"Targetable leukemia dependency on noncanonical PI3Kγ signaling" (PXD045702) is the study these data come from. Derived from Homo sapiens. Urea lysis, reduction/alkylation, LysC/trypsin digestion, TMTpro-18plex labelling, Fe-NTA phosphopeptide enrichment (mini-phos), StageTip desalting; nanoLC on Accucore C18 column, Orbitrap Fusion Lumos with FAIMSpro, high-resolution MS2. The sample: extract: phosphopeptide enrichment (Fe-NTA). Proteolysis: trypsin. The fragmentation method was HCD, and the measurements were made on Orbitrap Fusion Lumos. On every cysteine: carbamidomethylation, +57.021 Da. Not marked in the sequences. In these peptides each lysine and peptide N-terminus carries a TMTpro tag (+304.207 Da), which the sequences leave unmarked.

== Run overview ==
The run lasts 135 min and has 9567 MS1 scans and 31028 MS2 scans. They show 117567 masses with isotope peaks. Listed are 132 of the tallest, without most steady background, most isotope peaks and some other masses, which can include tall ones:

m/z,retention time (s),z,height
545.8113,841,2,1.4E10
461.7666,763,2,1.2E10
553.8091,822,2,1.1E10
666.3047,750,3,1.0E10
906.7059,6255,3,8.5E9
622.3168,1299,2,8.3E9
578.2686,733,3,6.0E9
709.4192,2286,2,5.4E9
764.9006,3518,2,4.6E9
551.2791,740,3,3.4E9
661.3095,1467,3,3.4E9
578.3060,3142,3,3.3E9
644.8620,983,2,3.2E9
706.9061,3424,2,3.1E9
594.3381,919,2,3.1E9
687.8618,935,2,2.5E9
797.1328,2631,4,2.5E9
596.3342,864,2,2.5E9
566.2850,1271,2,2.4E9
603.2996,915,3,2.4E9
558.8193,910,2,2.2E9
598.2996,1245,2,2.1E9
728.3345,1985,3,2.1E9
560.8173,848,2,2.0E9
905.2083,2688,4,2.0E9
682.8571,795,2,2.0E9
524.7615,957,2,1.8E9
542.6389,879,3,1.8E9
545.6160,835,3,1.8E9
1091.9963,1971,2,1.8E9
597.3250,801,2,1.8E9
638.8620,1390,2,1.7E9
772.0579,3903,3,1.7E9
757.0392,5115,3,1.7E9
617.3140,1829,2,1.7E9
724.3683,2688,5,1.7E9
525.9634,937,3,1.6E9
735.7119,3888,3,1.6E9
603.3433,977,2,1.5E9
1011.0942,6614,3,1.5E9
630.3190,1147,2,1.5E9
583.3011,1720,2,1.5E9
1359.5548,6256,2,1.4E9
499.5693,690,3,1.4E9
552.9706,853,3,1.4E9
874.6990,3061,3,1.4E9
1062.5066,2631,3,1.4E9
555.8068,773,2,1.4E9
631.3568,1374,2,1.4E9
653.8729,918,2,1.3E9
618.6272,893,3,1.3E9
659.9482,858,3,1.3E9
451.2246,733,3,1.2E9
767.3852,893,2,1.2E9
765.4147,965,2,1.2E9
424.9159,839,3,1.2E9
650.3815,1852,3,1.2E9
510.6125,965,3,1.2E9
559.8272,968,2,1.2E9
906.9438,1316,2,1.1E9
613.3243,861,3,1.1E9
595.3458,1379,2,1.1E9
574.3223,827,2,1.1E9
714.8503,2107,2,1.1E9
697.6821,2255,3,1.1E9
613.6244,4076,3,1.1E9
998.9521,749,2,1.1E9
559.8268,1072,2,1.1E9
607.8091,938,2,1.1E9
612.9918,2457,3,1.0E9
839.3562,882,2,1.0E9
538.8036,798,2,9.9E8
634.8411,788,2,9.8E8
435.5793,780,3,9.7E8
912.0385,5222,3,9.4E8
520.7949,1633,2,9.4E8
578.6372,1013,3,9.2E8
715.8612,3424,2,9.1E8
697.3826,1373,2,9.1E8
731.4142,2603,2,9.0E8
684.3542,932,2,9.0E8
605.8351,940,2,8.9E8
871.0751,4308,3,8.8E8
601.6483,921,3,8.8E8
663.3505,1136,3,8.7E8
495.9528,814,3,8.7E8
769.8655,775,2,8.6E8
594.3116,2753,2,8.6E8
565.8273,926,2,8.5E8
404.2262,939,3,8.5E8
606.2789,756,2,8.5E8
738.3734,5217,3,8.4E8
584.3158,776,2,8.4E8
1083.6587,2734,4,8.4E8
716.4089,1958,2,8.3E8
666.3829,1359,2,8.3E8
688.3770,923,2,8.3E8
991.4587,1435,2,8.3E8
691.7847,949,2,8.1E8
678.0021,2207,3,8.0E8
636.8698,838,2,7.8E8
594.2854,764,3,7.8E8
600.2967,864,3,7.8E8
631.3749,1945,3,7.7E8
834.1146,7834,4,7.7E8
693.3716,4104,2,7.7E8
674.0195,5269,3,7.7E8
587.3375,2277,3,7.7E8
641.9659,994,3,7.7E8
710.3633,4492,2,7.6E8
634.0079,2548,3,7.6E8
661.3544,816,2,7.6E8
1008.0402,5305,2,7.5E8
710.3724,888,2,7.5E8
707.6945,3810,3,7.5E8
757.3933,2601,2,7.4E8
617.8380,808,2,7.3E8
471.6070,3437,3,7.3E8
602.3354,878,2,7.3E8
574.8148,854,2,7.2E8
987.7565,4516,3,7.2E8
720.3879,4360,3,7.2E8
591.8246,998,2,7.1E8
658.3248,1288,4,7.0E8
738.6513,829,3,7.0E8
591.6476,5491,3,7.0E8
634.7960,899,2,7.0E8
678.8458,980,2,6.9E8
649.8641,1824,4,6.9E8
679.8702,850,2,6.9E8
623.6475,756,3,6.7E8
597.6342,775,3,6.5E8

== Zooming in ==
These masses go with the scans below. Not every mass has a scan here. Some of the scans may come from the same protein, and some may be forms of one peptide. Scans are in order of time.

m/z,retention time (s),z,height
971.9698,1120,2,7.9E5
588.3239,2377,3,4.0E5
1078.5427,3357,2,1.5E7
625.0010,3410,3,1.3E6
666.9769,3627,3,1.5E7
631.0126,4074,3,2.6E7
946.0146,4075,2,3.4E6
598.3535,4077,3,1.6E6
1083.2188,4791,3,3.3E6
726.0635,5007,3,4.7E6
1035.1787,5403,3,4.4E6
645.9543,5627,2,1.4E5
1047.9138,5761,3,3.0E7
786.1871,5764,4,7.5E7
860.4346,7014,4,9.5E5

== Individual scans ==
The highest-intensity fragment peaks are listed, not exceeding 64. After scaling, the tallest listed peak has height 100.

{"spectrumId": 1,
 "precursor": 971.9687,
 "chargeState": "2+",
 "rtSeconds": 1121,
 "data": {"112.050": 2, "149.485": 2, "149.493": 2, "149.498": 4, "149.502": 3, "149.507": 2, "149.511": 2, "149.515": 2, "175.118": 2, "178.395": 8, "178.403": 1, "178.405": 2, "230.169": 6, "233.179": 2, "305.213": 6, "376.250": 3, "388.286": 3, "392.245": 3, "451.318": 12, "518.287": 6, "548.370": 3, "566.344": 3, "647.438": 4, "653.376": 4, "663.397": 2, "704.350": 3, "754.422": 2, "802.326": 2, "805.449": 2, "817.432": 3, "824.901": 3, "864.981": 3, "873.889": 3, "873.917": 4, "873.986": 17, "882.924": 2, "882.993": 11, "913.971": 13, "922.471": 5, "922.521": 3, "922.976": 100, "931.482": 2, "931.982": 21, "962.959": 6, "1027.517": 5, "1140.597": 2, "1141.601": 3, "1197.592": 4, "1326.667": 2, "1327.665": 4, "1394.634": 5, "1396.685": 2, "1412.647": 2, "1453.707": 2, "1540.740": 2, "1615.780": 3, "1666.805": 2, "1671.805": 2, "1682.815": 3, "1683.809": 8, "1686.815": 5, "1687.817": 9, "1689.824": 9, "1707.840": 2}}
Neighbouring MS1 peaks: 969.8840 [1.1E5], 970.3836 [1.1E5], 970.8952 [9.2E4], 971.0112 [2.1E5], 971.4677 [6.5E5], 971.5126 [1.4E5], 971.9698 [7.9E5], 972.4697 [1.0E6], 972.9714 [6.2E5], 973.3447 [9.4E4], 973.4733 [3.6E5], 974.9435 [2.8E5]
Candidates:
  SGS[Phospho]GEIGSETSDK at M+1 (prob. 95%)
Explained peaks: 305.213 is whole tag; 392.245 is b1; 451.318 is y1; 518.287 is b3-98; 566.344 is y2; 653.376 is y3; 704.350 is b5-98; 754.422 is y4; 802.326 is b5; 817.432 is b6-98; 922.471 is parent-98^2; 922.976 is parent-98^2 iso1; 962.959 is parent-17^2; 1027.517 is y7; 1140.597 is y8; 1141.601 is y8 iso1; 1326.667 is y10; 1327.665 is y10 iso1

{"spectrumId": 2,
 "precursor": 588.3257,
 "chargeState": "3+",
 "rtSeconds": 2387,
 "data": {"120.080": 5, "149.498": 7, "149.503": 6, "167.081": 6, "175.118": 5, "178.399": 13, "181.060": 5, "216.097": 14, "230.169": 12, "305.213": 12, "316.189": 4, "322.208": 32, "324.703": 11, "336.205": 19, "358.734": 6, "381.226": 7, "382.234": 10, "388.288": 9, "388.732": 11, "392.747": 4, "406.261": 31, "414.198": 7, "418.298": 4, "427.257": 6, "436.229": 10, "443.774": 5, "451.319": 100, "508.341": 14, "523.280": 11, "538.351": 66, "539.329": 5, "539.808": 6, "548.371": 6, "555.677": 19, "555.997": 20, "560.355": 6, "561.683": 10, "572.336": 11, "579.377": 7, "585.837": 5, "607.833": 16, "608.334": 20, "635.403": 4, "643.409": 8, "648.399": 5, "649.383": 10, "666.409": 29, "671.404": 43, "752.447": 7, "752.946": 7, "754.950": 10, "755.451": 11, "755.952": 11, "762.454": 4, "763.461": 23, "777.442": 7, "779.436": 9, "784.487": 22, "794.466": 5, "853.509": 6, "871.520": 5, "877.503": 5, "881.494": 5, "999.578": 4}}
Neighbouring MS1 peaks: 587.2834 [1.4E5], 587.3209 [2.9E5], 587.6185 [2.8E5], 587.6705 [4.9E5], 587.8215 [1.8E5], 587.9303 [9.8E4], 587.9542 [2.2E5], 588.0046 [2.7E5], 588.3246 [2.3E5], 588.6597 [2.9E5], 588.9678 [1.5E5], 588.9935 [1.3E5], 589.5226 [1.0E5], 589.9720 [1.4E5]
Candidates:
  TPS[Phospho]VLSQQSK (prob. 98%)
Explained peaks: 216.097 is int SQ; 305.213 is whole tag; 324.703 is y3-18^2; 388.732 is y4-18^2; 406.261 is b1; 451.319 is y1; 538.351 is y2; 572.336 is b3-98; 648.399 is y3-18; 649.383 is y3-17; 666.409 is y3; 671.404 is b4-98; 777.442 is y4-17; 784.487 is b5-98; 794.466 is y4; 871.520 is b6-98; 881.494 is y5; 999.578 is b7-98

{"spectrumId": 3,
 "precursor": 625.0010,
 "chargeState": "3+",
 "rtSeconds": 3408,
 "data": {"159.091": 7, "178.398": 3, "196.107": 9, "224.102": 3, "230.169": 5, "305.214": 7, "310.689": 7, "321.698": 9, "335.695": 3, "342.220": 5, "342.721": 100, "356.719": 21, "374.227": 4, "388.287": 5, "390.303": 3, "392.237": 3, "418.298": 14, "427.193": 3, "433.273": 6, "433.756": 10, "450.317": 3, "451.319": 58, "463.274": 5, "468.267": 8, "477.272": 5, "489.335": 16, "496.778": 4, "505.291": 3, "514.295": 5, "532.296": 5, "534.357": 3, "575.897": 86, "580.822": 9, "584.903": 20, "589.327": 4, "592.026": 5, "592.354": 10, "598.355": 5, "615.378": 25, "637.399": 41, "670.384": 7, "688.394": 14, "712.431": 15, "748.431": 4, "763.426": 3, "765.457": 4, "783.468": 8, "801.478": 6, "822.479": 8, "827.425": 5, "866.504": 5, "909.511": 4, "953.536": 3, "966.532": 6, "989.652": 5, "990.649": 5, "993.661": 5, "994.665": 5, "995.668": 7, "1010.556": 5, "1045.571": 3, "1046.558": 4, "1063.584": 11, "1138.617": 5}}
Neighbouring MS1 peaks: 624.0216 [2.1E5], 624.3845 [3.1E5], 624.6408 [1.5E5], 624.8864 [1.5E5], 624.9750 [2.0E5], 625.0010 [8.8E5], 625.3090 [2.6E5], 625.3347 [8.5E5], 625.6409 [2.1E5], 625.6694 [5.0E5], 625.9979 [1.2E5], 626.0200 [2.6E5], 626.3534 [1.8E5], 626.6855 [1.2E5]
Candidates:
  LAGS[Phospho]PPGSGQWK (prob. 99%)
Explained peaks: 159.091 is immonium W; 305.214 is whole tag; 310.689 is y2-17^2; 390.303 is a1; 418.298 is b1; 427.193 is int PGSGQ; 451.319 is y1; 489.335 is b2; 532.296 is y7^2; 580.822 is y8^2; 615.378 is b4-98; 637.399 is y2; 712.431 is b5-98; 748.431 is y3-17; 765.457 is y3; 822.479 is y4; 866.504 is b7-98; 909.511 is y5; 953.536 is b8-98; 966.532 is y6; 1010.556 is b9-98; 1045.571 is y7-18; 1046.558 is y7-17; 1063.584 is y7; 1138.617 is b10-98

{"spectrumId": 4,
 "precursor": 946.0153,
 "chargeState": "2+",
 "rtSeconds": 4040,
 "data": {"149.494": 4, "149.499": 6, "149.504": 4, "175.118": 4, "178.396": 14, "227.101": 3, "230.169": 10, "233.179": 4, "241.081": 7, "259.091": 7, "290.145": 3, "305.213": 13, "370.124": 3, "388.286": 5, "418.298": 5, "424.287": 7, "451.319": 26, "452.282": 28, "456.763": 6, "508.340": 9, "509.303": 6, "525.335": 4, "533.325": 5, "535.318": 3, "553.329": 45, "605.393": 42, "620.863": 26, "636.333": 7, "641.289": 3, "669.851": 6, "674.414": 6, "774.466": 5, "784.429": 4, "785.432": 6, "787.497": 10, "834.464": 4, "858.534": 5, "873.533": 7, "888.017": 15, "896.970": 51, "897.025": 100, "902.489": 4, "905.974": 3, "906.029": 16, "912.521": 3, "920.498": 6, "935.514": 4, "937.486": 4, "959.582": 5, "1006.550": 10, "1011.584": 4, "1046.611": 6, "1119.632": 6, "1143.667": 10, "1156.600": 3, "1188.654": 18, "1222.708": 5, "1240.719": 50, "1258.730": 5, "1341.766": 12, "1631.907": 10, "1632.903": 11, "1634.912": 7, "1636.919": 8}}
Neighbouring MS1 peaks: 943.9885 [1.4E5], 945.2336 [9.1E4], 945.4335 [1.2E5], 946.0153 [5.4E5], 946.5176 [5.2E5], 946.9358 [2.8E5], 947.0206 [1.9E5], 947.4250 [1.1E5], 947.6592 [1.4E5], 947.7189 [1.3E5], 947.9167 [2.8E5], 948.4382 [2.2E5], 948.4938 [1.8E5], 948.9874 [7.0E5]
Candidates:
  FTPPSTALS[Phospho]PGK (prob. 99%)
Explained peaks: 305.213 is whole tag; 424.287 is a1; 451.319 is y1; 452.282 is b1; 508.340 is y2; 525.335 is a2; 535.318 is b2-18; 553.329 is b2; 605.393 is y3; 620.863 is y10-98^2; 669.851 is y10^2; 674.414 is y4-98; 787.497 is y5-98; 834.464 is b5; 858.534 is y6-98; 897.025 is parent-98^2; 935.514 is b6; 959.582 is y7-98; 1006.550 is b7; 1046.611 is y8-98; 1119.632 is b8; 1143.667 is y9-98; 1188.654 is b9-98; 1240.719 is y10-98; 1341.766 is y11-98

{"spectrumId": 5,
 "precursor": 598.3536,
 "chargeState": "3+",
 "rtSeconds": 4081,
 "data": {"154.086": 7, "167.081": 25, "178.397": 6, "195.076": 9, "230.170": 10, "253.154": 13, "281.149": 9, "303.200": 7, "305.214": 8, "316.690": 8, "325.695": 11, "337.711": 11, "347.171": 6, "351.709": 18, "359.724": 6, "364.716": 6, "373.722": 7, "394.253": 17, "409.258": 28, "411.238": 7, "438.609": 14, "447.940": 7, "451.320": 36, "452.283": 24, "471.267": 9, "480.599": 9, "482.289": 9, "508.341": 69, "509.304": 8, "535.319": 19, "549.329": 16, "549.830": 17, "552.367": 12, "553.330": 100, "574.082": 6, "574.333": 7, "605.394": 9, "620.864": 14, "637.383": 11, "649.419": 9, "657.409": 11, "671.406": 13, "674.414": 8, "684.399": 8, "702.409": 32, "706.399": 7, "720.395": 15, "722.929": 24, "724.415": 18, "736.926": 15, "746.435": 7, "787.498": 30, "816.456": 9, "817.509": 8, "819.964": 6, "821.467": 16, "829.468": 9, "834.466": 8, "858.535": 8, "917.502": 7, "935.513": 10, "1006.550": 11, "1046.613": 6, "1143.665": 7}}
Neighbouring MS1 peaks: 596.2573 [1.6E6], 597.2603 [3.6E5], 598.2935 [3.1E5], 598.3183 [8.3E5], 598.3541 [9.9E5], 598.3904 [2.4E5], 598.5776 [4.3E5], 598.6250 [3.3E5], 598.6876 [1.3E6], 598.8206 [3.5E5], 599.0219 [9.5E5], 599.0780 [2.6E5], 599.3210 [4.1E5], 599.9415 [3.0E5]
Relative to scan 4, this peptide measures about 97.98 Da lighter. The peaks in common include that scan's b1, b2, b5, b6, b7, y1, y2 and y3. Moved by the same mass, divided by the ion's charge: scan 4's y10^2 to 620.864.
Candidates:
  FTPPSTALS[Dehydrated]PGK (prob. 90%)
Explained peaks: 167.081 is int S[Dehydrated]P; 303.200 is y3^2; 305.214 is whole tag; 337.711 is y4^2; 394.253 is y5^2; 451.320 is y1; 452.283 is b1; 508.341 is y2; 535.319 is b2-18; 553.330 is b2; 605.394 is y3; 620.864 is y10^2; 674.414 is y4; 787.498 is y5; 816.456 is b5-18; 834.466 is b5; 858.535 is y6; 917.502 is b6-18; 935.513 is b6; 1006.550 is b7; 1046.613 is y8; 1143.665 is y9

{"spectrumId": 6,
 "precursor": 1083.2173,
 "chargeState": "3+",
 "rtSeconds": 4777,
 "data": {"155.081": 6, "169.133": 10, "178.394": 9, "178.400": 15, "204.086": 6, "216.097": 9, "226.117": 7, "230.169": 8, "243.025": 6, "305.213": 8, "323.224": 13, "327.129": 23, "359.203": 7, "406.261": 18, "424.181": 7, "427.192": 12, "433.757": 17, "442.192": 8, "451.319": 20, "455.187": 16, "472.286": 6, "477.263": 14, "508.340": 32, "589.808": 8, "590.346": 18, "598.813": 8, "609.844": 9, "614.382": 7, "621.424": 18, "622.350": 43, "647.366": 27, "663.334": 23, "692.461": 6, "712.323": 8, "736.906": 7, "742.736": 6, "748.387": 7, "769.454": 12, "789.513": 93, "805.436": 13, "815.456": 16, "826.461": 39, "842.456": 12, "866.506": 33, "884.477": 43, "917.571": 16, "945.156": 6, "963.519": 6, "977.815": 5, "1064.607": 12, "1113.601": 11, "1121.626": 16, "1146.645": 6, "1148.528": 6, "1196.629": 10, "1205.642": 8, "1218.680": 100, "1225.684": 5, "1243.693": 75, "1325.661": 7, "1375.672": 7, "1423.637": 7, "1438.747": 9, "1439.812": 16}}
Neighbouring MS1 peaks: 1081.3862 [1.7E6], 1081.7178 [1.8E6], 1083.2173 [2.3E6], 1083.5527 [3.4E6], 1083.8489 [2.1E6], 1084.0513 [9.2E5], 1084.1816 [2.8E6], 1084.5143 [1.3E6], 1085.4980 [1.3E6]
Candidates:
  GDLGPAS[Phospho]PSQELGSQPVPGGDGAPALGK (prob. 98%)
Explained peaks: 155.081 is int GP; 216.097 is int SQ; 226.117 is int QP; 305.213 is whole tag; 327.129 is int PGGD; 442.192 is int PSQE; 451.319 is y1; 455.187 is int PGGDGA; 477.263 is b2; 508.340 is y2; 590.346 is b3; 621.424 is y3; 622.350 is y11^2; 647.366 is b4; 692.461 is y4; 789.513 is y5; 815.456 is b6; 884.477 is b7-98; 917.571 is y7; 1146.645 is y10; 1148.528 is b9-18; 1196.629 is b10-98; 1225.684 is y11-18; 1243.693 is y11; 1325.661 is b11-98; 1423.637 is b11; 1438.747 is b12-98; 1439.812 is y13

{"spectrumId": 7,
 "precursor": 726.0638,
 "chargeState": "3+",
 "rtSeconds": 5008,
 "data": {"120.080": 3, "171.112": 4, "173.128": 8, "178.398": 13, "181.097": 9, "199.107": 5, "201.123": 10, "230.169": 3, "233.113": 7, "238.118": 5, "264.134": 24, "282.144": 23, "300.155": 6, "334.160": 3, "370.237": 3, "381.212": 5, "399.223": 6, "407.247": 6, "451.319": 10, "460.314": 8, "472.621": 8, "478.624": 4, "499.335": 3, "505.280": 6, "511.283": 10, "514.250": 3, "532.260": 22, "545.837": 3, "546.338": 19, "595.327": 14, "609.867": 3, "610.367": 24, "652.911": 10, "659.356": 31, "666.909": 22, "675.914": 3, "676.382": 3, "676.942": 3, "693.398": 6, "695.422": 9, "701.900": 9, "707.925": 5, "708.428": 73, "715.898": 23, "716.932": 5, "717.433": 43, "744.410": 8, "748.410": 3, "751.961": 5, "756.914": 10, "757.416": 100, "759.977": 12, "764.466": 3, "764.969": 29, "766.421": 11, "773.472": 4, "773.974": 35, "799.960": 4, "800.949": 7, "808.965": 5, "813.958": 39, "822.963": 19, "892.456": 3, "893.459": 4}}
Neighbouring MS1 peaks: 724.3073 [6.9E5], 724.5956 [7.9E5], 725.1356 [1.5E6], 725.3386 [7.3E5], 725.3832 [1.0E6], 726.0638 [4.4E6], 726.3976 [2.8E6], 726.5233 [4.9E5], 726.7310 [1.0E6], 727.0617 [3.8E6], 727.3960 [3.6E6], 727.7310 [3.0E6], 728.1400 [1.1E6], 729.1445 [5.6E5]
Candidates:
  KLS[Phospho]GDQITLPTTVD (prob. 99%)
Explained peaks: 171.112 is int PT-28; 173.128 is int TV-28; 181.097 is int PT-18; 199.107 is int PT; 201.123 is int TV; 233.113 is y2; 282.144 is int PTT-18; 300.155 is int PTT; 334.160 is y3; 399.223 is int PTTV; 460.314 is b3-98^2; 514.250 is y5-18; 532.260 is y5; 546.338 is b5-98^2; 595.327 is b5^2; 610.367 is b6-98^2; 659.356 is b6^2; 666.909 is b7-98^2; 693.398 is parent-98^3; 715.898 is b7^2; 717.433 is b8-98^2; 757.416 is b8-18^2; 766.421 is b8^2; 773.974 is b9-98^2; 813.958 is b9-18^2; 822.963 is b9^2

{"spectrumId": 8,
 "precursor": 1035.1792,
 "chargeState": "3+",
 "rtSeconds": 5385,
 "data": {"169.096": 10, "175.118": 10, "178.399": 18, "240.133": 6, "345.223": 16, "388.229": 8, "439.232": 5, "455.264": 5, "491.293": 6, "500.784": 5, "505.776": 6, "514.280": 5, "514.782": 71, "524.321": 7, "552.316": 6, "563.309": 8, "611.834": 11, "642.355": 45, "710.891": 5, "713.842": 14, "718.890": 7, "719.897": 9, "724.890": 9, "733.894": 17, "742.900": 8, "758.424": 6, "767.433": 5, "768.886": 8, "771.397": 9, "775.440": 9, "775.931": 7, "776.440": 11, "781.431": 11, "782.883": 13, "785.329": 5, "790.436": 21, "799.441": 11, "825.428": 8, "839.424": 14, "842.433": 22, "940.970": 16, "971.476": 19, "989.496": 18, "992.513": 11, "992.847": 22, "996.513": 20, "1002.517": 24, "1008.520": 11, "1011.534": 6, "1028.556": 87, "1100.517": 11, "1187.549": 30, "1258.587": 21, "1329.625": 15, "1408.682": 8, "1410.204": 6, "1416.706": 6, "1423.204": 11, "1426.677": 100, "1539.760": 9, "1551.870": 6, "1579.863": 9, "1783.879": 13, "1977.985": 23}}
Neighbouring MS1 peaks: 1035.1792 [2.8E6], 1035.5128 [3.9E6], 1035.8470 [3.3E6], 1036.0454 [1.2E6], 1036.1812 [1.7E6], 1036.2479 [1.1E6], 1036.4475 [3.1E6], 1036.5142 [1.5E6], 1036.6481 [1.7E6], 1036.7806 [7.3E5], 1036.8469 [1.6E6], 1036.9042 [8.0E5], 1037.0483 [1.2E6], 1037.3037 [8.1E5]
Candidates:
  WQRPSS[Phospho]PPPFLPAASEEAEPAEGLR (prob. 95%)
Explained peaks: 169.096 is int PA; 175.118 is y1; 240.133 is int PAA; 345.223 is y3; 388.229 is b3^2; 439.232 is int PPPF; 455.264 is int PPFL; 491.293 is b1; 514.782 is b6-98^2; 552.316 is int PPPFL; 563.309 is b7-98^2; 611.834 is b8-98^2; 642.355 is y6; 713.842 is y14^2; 733.894 is b10-98^2; 758.424 is b3-17; 771.397 is y7; 782.883 is b10^2; 790.436 is b11-98^2; 839.424 is b11^2; 842.433 is y8; 940.970 is y18^2; 971.476 is y9; 989.496 is y19^2; 1028.556 is b6-98; 1100.517 is y10; 1187.549 is y11; 1258.587 is y12; 1329.625 is y13; 1426.677 is y14; 1539.760 is y15; 1579.863 is b11-98; 1783.879 is y17; 1977.985 is y19

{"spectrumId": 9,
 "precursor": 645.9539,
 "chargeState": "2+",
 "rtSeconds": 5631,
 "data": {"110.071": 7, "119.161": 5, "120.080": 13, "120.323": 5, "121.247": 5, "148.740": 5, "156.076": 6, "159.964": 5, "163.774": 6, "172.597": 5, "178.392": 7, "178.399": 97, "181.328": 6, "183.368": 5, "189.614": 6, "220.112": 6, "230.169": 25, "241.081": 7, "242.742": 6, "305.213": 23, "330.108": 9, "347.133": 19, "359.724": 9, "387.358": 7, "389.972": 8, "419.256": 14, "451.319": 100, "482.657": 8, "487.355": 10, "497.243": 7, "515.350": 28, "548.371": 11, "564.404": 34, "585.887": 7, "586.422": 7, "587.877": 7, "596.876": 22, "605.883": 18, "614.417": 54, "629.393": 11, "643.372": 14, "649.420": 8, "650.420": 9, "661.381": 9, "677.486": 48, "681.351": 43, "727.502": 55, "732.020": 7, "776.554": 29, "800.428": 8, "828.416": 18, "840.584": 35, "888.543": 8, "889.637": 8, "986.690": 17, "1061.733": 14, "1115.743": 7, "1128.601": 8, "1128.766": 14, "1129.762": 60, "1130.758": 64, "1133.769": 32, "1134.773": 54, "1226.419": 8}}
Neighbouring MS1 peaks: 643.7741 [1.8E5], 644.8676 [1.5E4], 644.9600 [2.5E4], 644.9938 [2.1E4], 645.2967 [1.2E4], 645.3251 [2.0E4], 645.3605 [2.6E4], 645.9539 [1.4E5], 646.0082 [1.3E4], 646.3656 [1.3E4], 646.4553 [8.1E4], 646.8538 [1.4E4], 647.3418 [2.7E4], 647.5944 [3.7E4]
Candidates: unknown

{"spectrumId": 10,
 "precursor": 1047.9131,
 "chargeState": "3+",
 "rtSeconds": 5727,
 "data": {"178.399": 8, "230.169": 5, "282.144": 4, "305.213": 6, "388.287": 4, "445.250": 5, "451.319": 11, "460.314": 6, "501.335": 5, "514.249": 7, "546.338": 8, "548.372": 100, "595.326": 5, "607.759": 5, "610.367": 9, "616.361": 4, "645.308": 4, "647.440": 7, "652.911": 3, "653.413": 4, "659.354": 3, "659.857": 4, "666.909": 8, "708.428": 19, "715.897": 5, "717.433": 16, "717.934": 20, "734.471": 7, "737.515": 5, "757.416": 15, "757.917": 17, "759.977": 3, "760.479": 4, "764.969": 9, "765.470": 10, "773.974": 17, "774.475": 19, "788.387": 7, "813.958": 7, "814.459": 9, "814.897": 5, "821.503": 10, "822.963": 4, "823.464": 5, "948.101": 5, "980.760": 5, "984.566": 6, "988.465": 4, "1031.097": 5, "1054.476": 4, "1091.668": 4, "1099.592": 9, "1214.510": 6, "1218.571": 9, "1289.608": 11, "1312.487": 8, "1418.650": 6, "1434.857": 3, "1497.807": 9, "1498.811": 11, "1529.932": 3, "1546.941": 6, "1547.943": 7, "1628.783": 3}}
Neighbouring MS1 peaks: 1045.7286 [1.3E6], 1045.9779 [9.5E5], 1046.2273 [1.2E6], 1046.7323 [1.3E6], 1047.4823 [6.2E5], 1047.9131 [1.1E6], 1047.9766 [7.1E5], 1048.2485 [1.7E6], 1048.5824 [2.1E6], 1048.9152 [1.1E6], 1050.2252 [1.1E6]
Compared with scan 7, the neutral mass is about 965.55 Da heavier. Recurring here: that scan's b5^2, b6^2, b7^2 and b9^2. Moved by the same mass: that scan's y5 to 1497.807 (y11 here).
Candidates:
  KLS[Phospho]GDQITLPTTVDYSSVPK (prob. 99%)
Explained peaks: 305.213 is whole tag; 451.319 is y1; 460.314 is b3-98^2; 514.249 is int PTTVD; 546.338 is b5-98^2; 548.372 is y2; 595.326 is b5^2; 610.367 is b6-98^2; 647.440 is y3; 659.354 is b6^2; 659.857 is b6^2 iso1; 666.909 is b7-98^2; 715.897 is b7^2; 734.471 is y4; 737.515 is b1; 757.416 is b8-18^2; 757.917 is b8-18^2 iso1; 773.974 is b9-98^2; 774.475 is b9-98^2 iso1; 813.958 is b9-18^2; 814.459 is b9-18^2 iso1; 821.503 is y5; 822.963 is b9^2; 823.464 is b9^2 iso1; 984.566 is y6; 1091.668 is b5-98; 1099.592 is y7; 1497.807 is y11; 1498.811 is y11 iso1; 1546.941 is b9-98; 1547.943 is b9-98 iso1

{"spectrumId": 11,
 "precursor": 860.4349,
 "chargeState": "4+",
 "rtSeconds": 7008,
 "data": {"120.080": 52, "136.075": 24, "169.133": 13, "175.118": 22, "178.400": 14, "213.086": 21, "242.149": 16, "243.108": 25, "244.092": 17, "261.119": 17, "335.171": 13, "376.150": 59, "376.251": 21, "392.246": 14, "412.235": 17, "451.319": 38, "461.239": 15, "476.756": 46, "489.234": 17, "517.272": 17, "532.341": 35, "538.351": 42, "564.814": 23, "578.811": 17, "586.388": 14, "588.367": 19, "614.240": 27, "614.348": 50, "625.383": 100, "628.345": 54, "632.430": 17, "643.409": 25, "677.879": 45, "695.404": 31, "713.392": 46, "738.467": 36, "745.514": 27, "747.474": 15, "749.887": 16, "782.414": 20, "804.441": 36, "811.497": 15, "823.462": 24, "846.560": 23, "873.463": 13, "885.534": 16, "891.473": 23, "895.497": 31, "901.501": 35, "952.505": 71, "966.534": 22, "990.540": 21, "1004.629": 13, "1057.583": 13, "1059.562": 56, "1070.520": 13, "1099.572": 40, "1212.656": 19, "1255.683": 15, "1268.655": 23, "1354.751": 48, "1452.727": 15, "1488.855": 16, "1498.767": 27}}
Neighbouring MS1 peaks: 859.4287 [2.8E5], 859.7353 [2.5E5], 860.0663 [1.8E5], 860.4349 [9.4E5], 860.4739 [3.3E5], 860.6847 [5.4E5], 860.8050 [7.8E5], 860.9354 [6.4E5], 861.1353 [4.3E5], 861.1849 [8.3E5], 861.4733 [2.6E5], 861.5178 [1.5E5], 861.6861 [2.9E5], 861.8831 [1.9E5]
Candidates:
  SPVSESVS[Phospho]PVVPDYLPTENGDFLSSK (prob. 99%)
Explained peaks: 120.080 is immonium F; 136.075 is immonium Y; 376.150 is int PDY; 392.246 is b1; 451.319 is y1; 489.234 is int PDYL; 538.351 is y2; 588.367 is b3; 614.240 is int PTENGD; 625.383 is y3; 738.467 is y4; 749.887 is y11^2; 804.441 is b5; 873.463 is b6-18; 885.534 is y5; 891.473 is b6; 990.540 is b7; 1057.583 is y7; 1059.562 is b8-98; 1255.683 is b10-98; 1354.751 is b11-98; 1452.727 is b11; 1498.767 is y11

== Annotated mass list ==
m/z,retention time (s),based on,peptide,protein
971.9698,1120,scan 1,SGS[Phospho]GEIGSETSDK at M+1,BLTP3B
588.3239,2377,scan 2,TPS[Phospho]VLSQQSK,BLTP3B
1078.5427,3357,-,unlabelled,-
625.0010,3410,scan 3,LAGS[Phospho]PPGSGQWK,TPRN
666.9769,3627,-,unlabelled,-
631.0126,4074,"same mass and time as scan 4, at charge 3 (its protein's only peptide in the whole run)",FTPPSTALS[Phospho]PGK,RUNX1 (rests on one peptide)
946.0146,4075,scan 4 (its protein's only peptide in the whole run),FTPPSTALS[Phospho]PGK,RUNX1 (rests on one peptide)
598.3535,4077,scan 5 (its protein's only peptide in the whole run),FTPPSTALS[Dehydrated]PGK,RUNX1 (rests on one peptide)
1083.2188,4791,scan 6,GDLGPAS[Phospho]PSQELGSQPVPGGDGAPALGK,TPRN
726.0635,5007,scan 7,KLS[Phospho]GDQITLPTTVD,EBAG9
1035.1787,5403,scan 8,WQRPSS[Phospho]PPPFLPAASEEAEPAEGLR,TPRN
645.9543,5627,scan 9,unlabelled,-
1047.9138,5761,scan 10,KLS[Phospho]GDQITLPTTVDYSSVPK,EBAG9
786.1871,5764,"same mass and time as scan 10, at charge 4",KLS[Phospho]GDQITLPTTVDYSSVPK,EBAG9
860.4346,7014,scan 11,SPVSESVS[Phospho]PVVPDYLPTENGDFLSSK,BLTP3B

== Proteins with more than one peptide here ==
- Scans 1, 2 and 11: 3 peptides of Bridge-like lipid transfer protein family member 3B (BLTP3B, A0JNW5). These scans cover residues 441-450, 884-909 and 987-999 of its 1464 residues.
- Scans 3, 6 and 8: 3 peptides of Taperin (TPRN, Q4KMQ1). These scans cover residues 238-249, 356-383 and 413-437 of its 711 residues.
- Scans 7 and 10: 2 peptides of Receptor-binding cancer antigen expressed on SiSo cells (EBAG9, O00559). These scans cover residues 34-53 of its 213 residues.